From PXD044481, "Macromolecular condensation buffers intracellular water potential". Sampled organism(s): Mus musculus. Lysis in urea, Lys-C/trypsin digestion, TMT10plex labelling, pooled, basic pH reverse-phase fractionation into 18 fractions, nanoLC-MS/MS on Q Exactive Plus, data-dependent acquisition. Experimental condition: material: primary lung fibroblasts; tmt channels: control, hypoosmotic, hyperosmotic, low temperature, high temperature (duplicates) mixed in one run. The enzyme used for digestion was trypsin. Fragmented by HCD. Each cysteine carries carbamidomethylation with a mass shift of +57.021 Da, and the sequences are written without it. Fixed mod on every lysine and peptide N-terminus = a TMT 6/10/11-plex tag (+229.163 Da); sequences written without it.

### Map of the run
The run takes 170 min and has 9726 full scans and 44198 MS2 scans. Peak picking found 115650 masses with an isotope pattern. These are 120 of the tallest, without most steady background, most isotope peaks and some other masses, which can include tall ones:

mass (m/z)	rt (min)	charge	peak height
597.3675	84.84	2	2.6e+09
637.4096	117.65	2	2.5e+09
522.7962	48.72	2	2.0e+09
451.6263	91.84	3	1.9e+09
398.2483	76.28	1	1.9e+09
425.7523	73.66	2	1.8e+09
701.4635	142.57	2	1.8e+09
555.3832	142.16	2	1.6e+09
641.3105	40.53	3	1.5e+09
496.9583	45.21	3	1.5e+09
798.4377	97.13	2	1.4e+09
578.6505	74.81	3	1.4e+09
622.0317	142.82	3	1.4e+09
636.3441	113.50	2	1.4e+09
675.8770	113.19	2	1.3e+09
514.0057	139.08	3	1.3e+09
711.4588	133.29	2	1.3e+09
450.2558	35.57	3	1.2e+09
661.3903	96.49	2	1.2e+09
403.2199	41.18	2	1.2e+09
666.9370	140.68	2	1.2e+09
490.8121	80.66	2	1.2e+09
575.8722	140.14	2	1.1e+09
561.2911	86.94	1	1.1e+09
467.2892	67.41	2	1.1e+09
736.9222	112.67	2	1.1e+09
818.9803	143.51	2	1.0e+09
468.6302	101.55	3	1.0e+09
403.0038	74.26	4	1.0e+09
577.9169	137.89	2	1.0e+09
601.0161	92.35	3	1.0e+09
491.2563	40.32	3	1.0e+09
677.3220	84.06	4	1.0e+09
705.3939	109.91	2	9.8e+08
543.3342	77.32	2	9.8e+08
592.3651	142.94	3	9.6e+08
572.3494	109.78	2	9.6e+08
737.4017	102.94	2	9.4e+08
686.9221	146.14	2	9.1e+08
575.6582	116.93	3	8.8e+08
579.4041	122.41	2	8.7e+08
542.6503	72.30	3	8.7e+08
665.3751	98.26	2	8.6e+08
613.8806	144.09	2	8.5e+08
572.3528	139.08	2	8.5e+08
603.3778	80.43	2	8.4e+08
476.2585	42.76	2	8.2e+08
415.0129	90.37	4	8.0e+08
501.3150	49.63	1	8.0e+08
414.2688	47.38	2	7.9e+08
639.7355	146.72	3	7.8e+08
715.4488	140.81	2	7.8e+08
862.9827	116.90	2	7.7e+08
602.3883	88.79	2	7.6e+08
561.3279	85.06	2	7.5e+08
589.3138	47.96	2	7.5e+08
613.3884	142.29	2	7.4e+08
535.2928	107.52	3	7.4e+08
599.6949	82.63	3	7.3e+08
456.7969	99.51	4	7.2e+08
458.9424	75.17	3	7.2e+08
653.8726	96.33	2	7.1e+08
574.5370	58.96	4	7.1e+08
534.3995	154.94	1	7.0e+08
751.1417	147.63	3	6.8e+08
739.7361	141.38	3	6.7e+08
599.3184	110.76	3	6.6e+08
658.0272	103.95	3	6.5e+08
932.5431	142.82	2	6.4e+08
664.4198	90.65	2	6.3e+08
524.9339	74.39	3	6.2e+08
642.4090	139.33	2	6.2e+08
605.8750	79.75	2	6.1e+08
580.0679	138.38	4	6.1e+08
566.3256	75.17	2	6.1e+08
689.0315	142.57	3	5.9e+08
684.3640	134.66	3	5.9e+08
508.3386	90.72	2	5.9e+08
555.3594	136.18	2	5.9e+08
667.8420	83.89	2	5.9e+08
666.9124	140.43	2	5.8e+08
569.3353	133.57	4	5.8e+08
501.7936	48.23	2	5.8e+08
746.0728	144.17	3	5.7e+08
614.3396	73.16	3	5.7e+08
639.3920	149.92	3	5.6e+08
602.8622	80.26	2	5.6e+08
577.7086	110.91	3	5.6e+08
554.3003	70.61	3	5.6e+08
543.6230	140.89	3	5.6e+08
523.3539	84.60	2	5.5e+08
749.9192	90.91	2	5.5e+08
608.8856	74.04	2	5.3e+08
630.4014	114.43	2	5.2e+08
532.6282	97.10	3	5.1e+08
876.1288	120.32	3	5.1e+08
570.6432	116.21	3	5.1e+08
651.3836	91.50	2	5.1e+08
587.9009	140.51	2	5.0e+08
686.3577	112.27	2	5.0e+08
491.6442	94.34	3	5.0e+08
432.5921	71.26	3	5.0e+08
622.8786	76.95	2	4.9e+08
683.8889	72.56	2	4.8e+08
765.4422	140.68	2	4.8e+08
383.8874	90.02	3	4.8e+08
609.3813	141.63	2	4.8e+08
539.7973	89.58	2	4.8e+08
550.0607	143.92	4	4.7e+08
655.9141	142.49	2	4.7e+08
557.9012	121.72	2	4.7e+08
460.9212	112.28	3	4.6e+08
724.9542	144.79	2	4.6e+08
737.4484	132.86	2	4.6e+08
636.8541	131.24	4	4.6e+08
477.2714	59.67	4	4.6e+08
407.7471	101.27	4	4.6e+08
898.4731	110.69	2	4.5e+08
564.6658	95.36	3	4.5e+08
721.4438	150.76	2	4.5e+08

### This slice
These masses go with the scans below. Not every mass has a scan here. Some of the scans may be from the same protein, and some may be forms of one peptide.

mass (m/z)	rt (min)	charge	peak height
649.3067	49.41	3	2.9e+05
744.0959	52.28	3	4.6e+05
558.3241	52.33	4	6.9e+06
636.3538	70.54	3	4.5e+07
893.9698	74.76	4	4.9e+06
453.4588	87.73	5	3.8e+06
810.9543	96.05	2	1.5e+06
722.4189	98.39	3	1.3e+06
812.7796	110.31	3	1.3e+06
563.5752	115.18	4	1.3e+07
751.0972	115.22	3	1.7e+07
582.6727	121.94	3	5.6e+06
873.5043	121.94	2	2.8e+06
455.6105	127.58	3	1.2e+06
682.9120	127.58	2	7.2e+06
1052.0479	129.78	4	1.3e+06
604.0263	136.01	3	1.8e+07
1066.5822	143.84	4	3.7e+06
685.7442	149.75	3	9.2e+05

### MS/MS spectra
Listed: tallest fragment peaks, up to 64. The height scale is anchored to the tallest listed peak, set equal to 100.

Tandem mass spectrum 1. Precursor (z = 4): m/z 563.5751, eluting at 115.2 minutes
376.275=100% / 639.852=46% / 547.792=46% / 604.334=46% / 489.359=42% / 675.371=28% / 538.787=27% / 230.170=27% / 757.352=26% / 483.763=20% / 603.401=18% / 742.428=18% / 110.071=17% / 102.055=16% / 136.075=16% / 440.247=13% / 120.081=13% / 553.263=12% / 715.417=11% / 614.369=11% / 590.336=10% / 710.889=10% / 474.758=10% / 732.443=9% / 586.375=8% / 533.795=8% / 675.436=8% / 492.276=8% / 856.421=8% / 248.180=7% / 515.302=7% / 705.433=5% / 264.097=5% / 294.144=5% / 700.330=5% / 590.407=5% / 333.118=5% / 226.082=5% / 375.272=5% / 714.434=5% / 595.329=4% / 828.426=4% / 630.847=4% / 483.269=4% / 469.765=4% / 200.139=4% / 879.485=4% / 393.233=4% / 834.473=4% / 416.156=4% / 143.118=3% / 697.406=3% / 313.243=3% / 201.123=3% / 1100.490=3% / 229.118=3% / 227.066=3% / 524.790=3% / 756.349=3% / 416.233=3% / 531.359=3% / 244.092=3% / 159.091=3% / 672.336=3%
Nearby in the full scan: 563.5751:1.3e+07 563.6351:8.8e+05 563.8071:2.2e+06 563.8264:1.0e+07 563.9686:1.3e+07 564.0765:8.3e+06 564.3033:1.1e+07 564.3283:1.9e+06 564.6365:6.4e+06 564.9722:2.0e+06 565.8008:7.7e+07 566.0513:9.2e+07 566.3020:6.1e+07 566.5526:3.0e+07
Peptide: DAVVQHSQLAAAVENLK
Confidence: near certain
Marked peaks: y1 at 376.275, b10^2 at 639.852, b8^2 at 547.792, b9^2 at 604.334, y2 at 489.359, b11^2 at 675.371, b8-H2O^2 at 538.787, intact tag at 230.170, b7^2 at 483.763, y3 at 603.401, b5 at 742.428, immonium H at 110.071, immonium E at 102.055, b6^2 at 440.247, y4-NH3 at 715.417, b4 at 614.369, b12^2 at 710.889, b7-H2O^2 at 474.758, y4 at 732.443, y3-NH3 at 586.375, b3 at 515.302, EN-H2O internal at 226.082, y4-H2O at 714.434, b9-H2O^2 at 595.329, b10-H2O^2 at 630.847, b6 at 879.485, VE-CO internal at 201.123, VE internal at 229.118, b2 at 416.233, EN internal at 244.092
Likely interfering peptide: YCFGVEDTLK, charge 3, m/z 563.97; its peaks: b2 at 553.263, y3 at 590.407, b3 at 700.330, y4 at 705.433, b4 at 757.352, y5 at 834.473, b5 at 856.421, b7 at 1100.490

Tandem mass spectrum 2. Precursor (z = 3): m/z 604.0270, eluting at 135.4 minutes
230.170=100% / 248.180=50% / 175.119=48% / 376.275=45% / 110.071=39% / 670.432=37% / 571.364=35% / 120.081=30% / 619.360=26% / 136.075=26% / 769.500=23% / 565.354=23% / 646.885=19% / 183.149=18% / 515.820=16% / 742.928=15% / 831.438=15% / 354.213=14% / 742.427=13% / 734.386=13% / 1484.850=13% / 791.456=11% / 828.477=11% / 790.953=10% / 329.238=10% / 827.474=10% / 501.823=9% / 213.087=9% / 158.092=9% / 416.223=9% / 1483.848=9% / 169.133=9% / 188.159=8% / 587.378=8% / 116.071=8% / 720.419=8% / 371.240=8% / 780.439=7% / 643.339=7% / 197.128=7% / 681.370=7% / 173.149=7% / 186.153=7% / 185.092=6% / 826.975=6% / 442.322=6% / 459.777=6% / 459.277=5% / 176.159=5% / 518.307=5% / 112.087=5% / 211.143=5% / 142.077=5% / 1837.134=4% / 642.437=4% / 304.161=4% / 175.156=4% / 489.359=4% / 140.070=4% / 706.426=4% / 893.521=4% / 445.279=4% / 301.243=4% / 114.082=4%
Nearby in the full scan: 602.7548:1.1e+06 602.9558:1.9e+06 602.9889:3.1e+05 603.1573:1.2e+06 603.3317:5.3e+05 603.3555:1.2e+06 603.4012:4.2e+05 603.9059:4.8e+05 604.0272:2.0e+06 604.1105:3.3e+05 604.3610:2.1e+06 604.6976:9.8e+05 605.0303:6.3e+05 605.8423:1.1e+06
Peptide: VLEVVPLPDGGEK
Confidence: near certain
Marked peaks: intact tag at 230.170, y1 at 376.275, b4 at 670.432, b3 at 571.364, y4 at 619.360, b5 at 769.500, y6 at 831.438, y5 at 734.386, b1 at 329.238, y6^2 at 416.223, b2 at 442.322, a4 at 642.437, a1 at 301.243

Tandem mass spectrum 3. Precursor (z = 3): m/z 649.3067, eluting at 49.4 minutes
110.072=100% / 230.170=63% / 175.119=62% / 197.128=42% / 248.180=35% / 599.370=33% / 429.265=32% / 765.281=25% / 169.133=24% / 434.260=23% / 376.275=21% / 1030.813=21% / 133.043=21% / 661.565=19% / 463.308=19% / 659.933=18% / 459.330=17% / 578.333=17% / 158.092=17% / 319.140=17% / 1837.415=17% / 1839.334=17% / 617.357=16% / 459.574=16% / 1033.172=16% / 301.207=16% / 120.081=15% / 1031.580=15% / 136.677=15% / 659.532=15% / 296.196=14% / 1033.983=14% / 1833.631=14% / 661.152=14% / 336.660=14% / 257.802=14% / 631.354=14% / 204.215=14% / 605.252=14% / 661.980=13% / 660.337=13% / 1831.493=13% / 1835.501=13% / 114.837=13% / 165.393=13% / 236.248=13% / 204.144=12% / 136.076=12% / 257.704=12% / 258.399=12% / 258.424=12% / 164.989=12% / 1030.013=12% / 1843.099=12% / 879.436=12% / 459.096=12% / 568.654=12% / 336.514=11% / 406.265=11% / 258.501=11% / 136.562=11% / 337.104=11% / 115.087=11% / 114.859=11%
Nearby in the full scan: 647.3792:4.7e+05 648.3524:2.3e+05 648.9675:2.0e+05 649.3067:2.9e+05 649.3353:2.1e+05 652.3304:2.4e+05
Peptide: AQLGISEDHCEGEDR with an M+1 precursor
Confidence: likely
Marked peaks: immonium H at 110.072, intact tag at 230.170, y1 at 175.119, b4 at 599.370, b2 at 429.265, y6 at 765.281, immonium C(cam) at 133.043, y1-NH3 at 158.092, b1 at 301.207, y5 at 605.252

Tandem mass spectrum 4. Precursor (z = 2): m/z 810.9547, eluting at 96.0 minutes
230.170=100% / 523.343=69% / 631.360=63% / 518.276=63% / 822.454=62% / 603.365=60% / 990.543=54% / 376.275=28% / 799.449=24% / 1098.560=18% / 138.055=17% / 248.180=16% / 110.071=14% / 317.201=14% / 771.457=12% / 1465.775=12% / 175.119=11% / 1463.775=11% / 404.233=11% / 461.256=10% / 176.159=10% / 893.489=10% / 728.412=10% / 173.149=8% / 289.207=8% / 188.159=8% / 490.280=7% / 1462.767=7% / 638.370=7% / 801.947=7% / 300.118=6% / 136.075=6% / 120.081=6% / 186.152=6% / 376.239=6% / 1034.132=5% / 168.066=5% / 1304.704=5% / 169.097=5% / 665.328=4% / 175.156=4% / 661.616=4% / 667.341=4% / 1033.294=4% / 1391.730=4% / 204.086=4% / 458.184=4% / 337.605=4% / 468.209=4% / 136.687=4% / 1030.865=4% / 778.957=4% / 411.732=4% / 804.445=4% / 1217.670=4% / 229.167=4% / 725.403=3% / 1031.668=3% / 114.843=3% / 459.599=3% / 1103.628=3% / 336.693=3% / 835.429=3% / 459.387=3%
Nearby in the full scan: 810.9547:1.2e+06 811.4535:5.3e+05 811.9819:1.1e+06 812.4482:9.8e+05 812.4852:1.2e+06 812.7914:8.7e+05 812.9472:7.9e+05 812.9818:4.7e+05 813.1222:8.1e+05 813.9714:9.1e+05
Peptide: SSGGLPAPSDFK
Confidence: near certain
Marked peaks: intact tag at 230.170, y2 at 523.343, b5 at 631.360, b4 at 518.276, y5 at 822.454, a5 at 603.365, y7 at 990.543, y1 at 376.275, b7 at 799.449, b10 at 1098.560, b1 at 317.201, a7 at 771.457, b2 at 404.233, b3 at 461.256, y6 at 893.489, b6 at 728.412, a1 at 289.207, a4 at 490.280, y3 at 638.370, precursor-H2O^2 at 801.947, PSD internal at 300.118, immonium F at 120.081, a2 at 376.239, y11 at 1304.704, PA internal at 169.097, PAPSD internal at 468.209, y5-H2O at 804.445, y10 at 1217.670, y4 at 725.403, y8 at 1103.628

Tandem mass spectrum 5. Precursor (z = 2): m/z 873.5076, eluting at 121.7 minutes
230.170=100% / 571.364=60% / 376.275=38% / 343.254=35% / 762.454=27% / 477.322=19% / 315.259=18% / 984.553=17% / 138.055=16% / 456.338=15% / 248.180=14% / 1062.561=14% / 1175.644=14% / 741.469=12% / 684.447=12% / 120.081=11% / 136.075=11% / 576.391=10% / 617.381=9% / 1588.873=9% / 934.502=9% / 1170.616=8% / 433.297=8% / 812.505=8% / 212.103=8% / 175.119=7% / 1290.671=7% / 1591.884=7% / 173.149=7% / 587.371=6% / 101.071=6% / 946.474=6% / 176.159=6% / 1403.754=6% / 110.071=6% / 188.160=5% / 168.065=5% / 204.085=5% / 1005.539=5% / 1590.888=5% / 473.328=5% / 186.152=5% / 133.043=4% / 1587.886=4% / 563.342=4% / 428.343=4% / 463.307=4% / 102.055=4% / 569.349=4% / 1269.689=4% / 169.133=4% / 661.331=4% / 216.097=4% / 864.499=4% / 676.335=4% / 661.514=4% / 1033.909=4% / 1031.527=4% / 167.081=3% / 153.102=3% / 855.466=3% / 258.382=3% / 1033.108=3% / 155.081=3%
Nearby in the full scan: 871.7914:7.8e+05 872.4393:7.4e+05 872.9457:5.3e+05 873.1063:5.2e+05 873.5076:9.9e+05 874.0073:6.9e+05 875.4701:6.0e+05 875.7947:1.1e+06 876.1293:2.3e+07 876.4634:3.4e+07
Peptide: LLDLGAGDGEVTK
Confidence: near certain
Marked peaks: intact tag at 230.170, b3 at 571.364, y1 at 376.275, b1 at 343.254, y5 at 762.454, y2 at 477.322, a1 at 315.259, b8 at 984.553, b2 at 456.338, y9 at 1062.561, y10 at 1175.644, b5 at 741.469, b4 at 684.447, y3 at 576.391, y7 at 934.502, b10 at 1170.616, b6 at 812.505, y11 at 1290.671, y12 at 1403.754, y8 at 1005.539, a2 at 428.343, immonium E at 102.055, b11 at 1269.689, precursor-H2O^2 at 864.499

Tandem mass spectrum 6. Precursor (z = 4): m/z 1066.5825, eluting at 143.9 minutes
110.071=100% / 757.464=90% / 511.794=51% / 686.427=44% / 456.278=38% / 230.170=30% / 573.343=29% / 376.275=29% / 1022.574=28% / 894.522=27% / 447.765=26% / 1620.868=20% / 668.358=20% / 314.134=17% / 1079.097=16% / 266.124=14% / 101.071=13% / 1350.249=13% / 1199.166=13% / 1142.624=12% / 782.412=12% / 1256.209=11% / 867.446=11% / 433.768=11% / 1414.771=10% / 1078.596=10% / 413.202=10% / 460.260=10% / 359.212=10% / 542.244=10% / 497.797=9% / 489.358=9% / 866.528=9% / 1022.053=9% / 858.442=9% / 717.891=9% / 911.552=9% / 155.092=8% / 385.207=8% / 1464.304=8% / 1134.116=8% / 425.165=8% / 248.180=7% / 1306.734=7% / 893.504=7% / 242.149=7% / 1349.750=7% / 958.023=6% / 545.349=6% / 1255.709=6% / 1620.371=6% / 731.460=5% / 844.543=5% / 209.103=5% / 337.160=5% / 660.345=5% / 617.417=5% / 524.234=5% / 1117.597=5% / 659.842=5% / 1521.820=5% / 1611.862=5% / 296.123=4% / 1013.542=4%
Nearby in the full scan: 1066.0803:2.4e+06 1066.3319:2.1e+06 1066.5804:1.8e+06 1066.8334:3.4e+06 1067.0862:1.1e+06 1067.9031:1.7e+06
Peptide: ETIIAHQPTDVESTLLQLQEQNTAIREELNQLK with an M+2 precursor
Confidence: near certain
Marked peaks: immonium H at 110.071, b5 at 757.464, b7^2 at 511.794, b4 at 686.427, TLLQ internal at 456.278, intact tag at 230.170, b3 at 573.343, y1 at 376.275, b7 at 1022.574, b6 at 894.522, b6^2 at 447.765, y26^2 13C at 1620.868, b10^2 at 668.358, PTD internal at 314.134, y16^2 13C at 1079.097, HQ internal at 266.124, immonium Q at 101.071, y21^2 13C at 1350.249, y18^2 at 1199.166, y17^2 at 1142.624, b12^2 at 782.412, y19^2 13C at 1256.209, b14-H2O^2 at 867.446, y16^2 at 1078.596, PTDV internal at 413.202, b2 at 460.260, b1 at 359.212, PTDVE internal at 542.244, y2 at 489.358, a6 at 866.528, y15^2 at 1022.053, b11^2 at 717.891, y17-NH3^2 at 1134.116, y13^2 at 893.504, LQ internal at 242.149, y21^2 at 1349.750, y14^2 at 958.023, a3 at 545.349, y19^2 at 1255.709, y26^2 at 1620.371, y4 at 731.460, y5 at 844.543, AH internal at 209.103, AHQ internal at 337.160, b10-NH3^2 13C at 660.345, y3 at 617.417, b10-NH3^2 at 659.842, y26-NH3^2 at 1611.862, PTD-H2O internal at 296.123, y15-NH3^2 at 1013.542

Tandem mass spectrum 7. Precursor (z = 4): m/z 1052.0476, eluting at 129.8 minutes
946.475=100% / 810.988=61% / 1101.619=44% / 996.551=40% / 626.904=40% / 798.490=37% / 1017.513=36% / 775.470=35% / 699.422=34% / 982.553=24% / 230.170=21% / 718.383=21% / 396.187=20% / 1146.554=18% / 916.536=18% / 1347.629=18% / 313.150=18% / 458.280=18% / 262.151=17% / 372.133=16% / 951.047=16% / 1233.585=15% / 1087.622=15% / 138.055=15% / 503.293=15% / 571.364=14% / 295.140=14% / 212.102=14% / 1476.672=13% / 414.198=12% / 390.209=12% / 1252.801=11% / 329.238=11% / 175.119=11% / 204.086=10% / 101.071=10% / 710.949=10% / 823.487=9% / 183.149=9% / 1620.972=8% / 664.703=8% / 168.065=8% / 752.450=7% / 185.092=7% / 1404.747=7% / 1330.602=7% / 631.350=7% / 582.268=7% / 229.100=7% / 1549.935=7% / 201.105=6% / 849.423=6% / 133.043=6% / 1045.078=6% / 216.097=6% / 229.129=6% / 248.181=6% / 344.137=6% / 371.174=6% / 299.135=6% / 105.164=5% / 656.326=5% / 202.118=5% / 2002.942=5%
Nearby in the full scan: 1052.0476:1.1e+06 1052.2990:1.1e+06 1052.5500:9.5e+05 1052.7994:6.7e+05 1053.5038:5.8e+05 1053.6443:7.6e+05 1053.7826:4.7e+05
Peptide: VEIQVPKPAEAPNCPLPSQTLENSEAPMSQLQSR with an M+1 precursor
Confidence: near certain
Marked peaks: y8 at 946.475, b11^2 at 810.988, b16^2 at 1101.619, b14^2 at 996.551, b7^2 at 626.904, b5 at 798.490, y9 at 1017.513, b10^2 at 775.470, b4 at 699.422, intact tag at 230.170, y6 at 718.383, y10 at 1146.554, b13^2 at 916.536, y12 at 1347.629, PSQ internal at 313.150, b2 at 458.280, y2 at 262.151, PNC internal at 372.133, y11 at 1233.585, y4 at 503.293, b3 at 571.364, PSQ-H2O internal at 295.140, PN internal at 212.102, y13 at 1476.672, PSQT internal at 414.198, y3 at 390.209, b7 at 1252.801, b1 at 329.238, y1 at 175.119, immonium Q at 101.071, b9^2 at 710.949, PKPAEA internal at 823.487, b11 at 1620.972, PKPAE internal at 752.450, PS internal at 185.092, y12-NH3 at 1330.602, y5 at 631.350, PNCPL internal at 582.268, PM internal at 229.100, b10 at 1549.935, PM-CO internal at 201.105, y7 at 849.423, immonium C(cam) at 133.043, b15^2 at 1045.078, SQ internal at 216.097, CPL internal at 371.174, PSQTLE internal at 656.326, y18 at 2002.942

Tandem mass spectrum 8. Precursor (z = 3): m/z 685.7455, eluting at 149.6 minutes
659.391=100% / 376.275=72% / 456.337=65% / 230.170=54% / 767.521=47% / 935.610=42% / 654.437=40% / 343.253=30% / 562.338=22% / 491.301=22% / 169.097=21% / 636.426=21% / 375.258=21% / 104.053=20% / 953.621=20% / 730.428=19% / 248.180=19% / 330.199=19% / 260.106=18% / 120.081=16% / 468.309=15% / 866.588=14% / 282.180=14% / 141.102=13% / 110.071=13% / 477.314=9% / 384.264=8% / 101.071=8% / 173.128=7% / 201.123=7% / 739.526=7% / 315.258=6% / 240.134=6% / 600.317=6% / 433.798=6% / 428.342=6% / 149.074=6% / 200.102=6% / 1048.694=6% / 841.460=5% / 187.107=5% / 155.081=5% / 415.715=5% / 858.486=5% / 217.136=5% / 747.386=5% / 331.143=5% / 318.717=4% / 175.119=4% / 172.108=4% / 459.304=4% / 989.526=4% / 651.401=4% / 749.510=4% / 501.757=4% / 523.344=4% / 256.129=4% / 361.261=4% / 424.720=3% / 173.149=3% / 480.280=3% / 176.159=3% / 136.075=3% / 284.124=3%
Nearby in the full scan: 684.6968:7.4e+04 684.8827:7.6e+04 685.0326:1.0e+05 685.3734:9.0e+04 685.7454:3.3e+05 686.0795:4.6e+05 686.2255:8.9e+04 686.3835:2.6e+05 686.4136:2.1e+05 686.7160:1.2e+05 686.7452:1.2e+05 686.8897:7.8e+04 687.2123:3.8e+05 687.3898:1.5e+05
Peptide: LIPTLVSIMQAPADK
Confidence: near certain
Marked peaks: y4 at 659.391, y1 at 376.275, b2 at 456.337, intact tag at 230.170, b5 at 767.521, b7-H2O at 935.610, b4 at 654.437, b1 at 343.253, y3 at 562.338, y2 at 491.301, AP internal at 169.097, b4-H2O at 636.426, immonium M at 104.053, b7 at 953.621, y5 at 730.428, y4^2 at 330.199, MQ internal at 260.106, b6 at 866.588, AP-CO internal at 141.102, immonium Q at 101.071, SI-CO internal at 173.128, SI internal at 201.123, a5 at 739.526, a1 at 315.258, APA internal at 240.134, a2 at 428.342, QA internal at 200.102, b8-H2O at 1048.694, y6-NH3 at 841.460, VS internal at 187.107, y6 at 858.486, MQA internal at 331.143, QA-CO internal at 172.108, y7 at 989.526, b5-H2O at 749.510, PAD internal at 284.124

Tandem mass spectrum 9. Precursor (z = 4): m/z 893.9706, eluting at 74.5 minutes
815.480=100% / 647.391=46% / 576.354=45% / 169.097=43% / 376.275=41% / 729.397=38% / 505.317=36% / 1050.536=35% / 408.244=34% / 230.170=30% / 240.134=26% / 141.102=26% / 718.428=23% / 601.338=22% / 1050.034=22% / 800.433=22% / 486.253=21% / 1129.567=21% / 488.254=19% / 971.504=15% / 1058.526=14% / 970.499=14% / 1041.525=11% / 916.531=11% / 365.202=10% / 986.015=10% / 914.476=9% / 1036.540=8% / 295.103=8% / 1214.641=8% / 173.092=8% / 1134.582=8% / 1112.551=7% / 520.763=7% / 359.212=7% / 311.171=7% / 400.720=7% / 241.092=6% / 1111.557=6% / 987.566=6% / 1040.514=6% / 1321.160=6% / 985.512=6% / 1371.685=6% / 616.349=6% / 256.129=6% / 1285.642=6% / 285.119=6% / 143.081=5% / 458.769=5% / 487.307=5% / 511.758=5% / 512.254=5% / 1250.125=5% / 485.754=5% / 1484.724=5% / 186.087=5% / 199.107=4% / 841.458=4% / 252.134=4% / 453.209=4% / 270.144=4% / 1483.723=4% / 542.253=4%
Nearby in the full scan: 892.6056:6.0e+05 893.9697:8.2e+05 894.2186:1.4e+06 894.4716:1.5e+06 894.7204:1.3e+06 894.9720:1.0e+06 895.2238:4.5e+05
Peptide: EEITITSGEWEVLGRHGSN[+0.9840]IWVDEARK with an M+2 precursor
Confidence: likely
Runners-up: EEITITSGEWEVLGRHGSNIWVDEARK with an M+3 precursor - long shot
The extra dalton could be deamidation or an isotope peak.
Marked peaks for the leading candidate: y1 at 376.275, intact tag at 230.170, b3 at 601.338, b2 at 488.254, b1 at 359.212, b24^2 at 1484.724

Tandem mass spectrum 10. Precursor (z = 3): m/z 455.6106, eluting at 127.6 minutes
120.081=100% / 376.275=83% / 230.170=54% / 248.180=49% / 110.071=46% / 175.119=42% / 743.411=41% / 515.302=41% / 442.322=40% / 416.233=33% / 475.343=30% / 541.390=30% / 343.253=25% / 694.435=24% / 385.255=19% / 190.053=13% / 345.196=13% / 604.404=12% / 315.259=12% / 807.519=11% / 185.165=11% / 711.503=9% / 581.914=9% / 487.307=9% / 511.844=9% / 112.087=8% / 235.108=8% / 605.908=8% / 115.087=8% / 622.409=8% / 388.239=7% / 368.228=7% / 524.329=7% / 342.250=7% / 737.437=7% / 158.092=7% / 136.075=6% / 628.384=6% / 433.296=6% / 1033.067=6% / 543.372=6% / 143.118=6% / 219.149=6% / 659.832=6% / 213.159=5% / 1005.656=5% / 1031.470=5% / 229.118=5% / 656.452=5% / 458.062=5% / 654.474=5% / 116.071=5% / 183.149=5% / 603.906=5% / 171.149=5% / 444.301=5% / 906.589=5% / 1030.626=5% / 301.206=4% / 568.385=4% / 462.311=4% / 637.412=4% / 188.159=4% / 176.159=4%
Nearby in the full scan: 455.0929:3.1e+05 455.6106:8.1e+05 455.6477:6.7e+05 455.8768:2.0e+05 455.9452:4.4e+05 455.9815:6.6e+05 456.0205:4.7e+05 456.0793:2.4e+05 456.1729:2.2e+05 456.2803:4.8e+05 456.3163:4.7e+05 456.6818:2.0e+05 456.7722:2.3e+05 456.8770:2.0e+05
Peptide: DAVLDFVK
Confidence: near certain
Marked peaks: immonium F at 120.081, y1 at 376.275, intact tag at 230.170, b5 at 743.411, b3 at 515.302, b2 at 416.233, y2 at 475.343, b1 at 345.196, y3-H2O at 604.404, a3 at 487.307, y3 at 622.409, a2 at 388.239, y4 at 737.437, b4 at 628.384

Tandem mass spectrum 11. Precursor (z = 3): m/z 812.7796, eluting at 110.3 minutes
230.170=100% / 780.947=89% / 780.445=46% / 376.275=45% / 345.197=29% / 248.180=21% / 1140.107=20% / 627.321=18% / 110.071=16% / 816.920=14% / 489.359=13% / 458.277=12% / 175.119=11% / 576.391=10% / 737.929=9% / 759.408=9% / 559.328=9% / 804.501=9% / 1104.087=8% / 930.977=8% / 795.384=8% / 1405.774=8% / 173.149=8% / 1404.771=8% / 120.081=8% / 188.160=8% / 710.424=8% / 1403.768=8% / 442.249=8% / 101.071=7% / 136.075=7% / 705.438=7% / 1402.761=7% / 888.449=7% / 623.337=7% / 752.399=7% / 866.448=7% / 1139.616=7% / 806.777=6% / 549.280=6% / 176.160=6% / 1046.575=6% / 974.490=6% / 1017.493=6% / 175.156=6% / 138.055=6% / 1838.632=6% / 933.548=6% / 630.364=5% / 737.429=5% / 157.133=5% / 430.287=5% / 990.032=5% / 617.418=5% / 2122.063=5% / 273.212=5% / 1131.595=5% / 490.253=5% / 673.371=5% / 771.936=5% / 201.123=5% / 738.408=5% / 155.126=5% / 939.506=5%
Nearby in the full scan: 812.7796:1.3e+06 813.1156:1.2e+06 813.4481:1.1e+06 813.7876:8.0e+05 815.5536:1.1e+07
Peptide: DITAEEEKEEVESLK
Confidence: near certain
Marked peaks: intact tag at 230.170, y1 at 376.275, b1 at 345.197, b10^2 at 816.920, y2 at 489.359, b2 at 458.277, y3 at 576.391, b5 at 759.408, b3 at 559.328, y5 at 804.501, b12^2 at 930.977, y8^2 at 710.424, y4 at 705.438, b6 at 888.449, b9^2 at 752.399, b11^2 at 866.448, precursor-H2O^3 at 806.777, y14^2 at 1046.575, b13^2 at 974.490, b7 at 1017.493, y6 at 933.548, b4 at 630.364, a2 at 430.287, y13^2 at 990.032, y12^2 at 939.506

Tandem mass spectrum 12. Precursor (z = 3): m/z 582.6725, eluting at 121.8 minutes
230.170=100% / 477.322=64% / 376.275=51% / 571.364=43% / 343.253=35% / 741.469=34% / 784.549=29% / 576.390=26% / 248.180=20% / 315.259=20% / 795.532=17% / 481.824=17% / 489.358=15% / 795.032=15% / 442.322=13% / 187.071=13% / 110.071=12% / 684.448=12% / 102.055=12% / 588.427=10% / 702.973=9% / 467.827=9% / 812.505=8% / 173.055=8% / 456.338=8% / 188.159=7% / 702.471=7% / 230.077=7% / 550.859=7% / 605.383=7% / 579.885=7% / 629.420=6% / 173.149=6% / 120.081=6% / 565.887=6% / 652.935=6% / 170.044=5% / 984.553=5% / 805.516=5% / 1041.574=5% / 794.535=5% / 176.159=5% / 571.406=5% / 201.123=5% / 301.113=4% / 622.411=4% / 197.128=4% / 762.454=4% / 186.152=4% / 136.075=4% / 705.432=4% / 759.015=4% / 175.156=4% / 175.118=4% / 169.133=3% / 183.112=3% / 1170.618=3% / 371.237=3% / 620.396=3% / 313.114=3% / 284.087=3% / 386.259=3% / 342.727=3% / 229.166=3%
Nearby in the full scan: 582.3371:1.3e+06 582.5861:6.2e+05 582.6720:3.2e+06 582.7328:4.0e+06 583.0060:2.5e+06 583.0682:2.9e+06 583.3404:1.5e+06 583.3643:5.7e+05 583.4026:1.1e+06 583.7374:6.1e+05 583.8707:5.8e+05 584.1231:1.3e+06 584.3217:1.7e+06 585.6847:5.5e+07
The same neutral mass as scan 5, at another charge and at about the same time. Shared peaks include that scan's b5, b6, b8, b10, y1, y2, y3 and y5.
Peptide: LLDLGAGDGEVTK
Confidence: near certain
Marked peaks: intact tag at 230.170, y2 at 477.322, y1 at 376.275, b3 at 571.364, b1 at 343.253, b5 at 741.469, y3 at 576.390, a1 at 315.259, GE internal at 187.071, b4 at 684.448, immonium E at 102.055, b6 at 812.505, GD internal at 173.055, b2 at 456.338, GDG internal at 230.077, b8 at 984.553, b9 at 1041.574, VT internal at 201.123, GAGD internal at 301.113, y5 at 762.454, y4 at 705.432, VT-H2O internal at 183.112, b10 at 1170.618

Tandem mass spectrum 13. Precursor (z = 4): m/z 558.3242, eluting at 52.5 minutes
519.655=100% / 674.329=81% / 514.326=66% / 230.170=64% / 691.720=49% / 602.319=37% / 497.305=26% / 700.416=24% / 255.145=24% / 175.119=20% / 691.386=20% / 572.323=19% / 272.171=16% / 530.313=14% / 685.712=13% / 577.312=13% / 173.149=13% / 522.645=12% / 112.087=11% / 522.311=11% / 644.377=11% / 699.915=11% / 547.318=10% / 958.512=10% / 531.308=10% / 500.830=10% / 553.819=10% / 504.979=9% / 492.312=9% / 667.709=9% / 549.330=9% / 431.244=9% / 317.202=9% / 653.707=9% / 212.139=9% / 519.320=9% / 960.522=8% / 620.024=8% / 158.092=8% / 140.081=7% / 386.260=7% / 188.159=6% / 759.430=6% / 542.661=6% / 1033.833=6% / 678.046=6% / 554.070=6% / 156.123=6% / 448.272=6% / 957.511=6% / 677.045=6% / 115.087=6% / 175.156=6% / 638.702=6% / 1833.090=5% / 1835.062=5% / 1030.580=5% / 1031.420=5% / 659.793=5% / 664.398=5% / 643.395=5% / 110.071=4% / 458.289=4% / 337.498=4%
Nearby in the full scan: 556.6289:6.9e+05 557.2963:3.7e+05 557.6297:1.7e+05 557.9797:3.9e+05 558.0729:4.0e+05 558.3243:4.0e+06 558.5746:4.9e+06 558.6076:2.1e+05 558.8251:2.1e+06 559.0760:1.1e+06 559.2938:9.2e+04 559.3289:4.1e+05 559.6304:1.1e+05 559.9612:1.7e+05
Peptide: SNQN[+0.9840]GKDLKPSTPR
Confidence: very likely
Marked peaks: y10^3 at 519.655, b4 at 674.329, y7^2 at 514.326, intact tag at 230.170, b7^2 at 602.319, y2-NH3 at 255.145, y1 at 175.119, y2 at 272.171, N[+0.9840]GK internal at 530.313, immonium R-NH3 at 112.087, a3 at 531.308, precursor-H2O^4 at 553.819, b2 at 431.244, b1 at 317.202, b12^3 at 653.707, b11^3 at 620.024, y1-NH3 at 158.092, precursor-NH3^4 at 554.070, y13^3 at 638.702, GKDL internal at 643.395

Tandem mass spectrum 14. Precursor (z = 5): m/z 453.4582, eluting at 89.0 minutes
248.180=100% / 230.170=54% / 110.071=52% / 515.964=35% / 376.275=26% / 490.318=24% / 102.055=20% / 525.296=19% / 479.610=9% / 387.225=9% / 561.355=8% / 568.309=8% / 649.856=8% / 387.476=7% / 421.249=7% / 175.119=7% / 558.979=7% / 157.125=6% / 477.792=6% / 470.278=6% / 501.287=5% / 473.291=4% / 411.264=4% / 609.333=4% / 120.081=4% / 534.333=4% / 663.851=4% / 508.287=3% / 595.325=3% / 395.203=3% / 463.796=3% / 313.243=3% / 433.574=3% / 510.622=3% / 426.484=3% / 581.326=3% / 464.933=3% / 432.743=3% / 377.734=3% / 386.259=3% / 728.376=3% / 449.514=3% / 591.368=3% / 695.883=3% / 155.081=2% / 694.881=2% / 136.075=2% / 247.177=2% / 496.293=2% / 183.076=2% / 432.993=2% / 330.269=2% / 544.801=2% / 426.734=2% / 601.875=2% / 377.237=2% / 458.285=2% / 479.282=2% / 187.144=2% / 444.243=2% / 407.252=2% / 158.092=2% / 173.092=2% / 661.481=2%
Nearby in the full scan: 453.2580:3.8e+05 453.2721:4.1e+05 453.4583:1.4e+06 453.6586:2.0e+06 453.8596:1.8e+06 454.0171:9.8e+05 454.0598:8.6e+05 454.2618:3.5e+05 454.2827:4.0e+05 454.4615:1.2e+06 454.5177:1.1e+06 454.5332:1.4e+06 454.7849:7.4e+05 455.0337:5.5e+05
Peptide: no peptide assigned

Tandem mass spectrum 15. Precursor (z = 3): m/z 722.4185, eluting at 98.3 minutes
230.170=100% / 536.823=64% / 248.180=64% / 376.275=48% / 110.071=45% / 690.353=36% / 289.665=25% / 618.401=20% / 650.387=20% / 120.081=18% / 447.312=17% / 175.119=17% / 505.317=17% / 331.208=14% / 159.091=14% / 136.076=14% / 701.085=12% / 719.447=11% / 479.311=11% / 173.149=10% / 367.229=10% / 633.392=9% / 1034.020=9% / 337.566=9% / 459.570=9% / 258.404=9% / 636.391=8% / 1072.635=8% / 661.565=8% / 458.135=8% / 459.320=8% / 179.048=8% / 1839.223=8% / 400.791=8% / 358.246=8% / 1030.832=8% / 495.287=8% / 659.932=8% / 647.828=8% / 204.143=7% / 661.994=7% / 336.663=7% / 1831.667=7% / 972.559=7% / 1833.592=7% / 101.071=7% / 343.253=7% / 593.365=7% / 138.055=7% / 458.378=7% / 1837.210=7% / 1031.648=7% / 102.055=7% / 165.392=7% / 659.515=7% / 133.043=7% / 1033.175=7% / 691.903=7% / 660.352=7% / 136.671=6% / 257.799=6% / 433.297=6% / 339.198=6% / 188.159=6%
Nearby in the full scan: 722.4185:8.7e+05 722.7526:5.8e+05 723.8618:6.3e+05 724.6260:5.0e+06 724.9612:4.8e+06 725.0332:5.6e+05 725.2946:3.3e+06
Peptide: KQIEDLNM[+15.9949]TLEK
Confidence: near certain
Marked peaks: intact tag at 230.170, b5^2 at 536.823, y1 at 376.275, y3 at 618.401, b7^2 at 650.387, y2 at 505.317, precursor-CH4SO^3 at 701.085, y4 at 719.447, b4^2 at 479.311, b5 at 1072.635, b2^2 at 358.246, immonium Q at 101.071, b6^2 at 593.365, immonium E at 102.055

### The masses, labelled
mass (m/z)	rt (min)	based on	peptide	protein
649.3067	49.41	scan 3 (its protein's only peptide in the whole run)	AQLGISEDHCEGEDR with an M+1 precursor (uncertain)	Specc1l, if the peptide is right (rests on one peptide)
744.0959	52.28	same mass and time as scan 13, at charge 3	SNQN[+0.9840]GKDLKPSTPR	Npm1
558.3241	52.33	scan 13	SNQN[+0.9840]GKDLKPSTPR	Npm1
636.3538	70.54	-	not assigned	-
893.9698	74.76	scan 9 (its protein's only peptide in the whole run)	EEITITSGEWEVLGRHGSN[+0.9840]IWVDEARK with an M+2 precursor (uncertain)	Dpp8, if the peptide is right (rests on one peptide)
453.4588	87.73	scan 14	not assigned	-
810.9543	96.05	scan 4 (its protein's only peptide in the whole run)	SSGGLPAPSDFK	Dpp8 (rests on one peptide)
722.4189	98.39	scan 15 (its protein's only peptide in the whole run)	KQIEDLNM[+15.9949]TLEK	Specc1l (rests on one peptide)
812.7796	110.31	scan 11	DITAEEEKEEVESLK	Pank2
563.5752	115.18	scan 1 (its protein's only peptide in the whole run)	DAVVQHSQLAAAVENLK	Exoc3 (rests on one peptide)
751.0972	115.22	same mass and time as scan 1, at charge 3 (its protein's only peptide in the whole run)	DAVVQHSQLAAAVENLK	Exoc3 (rests on one peptide)
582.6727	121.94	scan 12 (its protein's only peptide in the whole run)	LLDLGAGDGEVTK	Mettl9 (rests on one peptide)
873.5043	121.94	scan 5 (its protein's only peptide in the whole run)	LLDLGAGDGEVTK	Mettl9 (rests on one peptide)
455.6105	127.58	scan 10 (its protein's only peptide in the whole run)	DAVLDFVK	Lrch3 (rests on one peptide)
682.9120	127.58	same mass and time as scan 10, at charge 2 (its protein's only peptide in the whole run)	DAVLDFVK	Lrch3 (rests on one peptide)
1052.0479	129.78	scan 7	VEIQVPKPAEAPNCPLPSQTLENSEAPMSQLQSR with an M+1 precursor	Septin9
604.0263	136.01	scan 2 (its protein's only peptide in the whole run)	VLEVVPLPDGGEK	Atad2b (rests on one peptide)
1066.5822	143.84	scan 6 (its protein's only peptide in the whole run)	ETIIAHQPTDVESTLLQLQEQNTAIREELNQLK with an M+2 precursor	Specc1l (rests on one peptide)
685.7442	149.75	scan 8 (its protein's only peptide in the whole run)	LIPTLVSIMQAPADK	Ipo9 (rests on one peptide)

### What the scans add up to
- Scans 6 and 15: 2 peptides of Cytospin-A (Specc1l, Q2KN98). These scans cover residues 230-262 and 661-672 of its 1118 residues. Scan 3 may belong here too.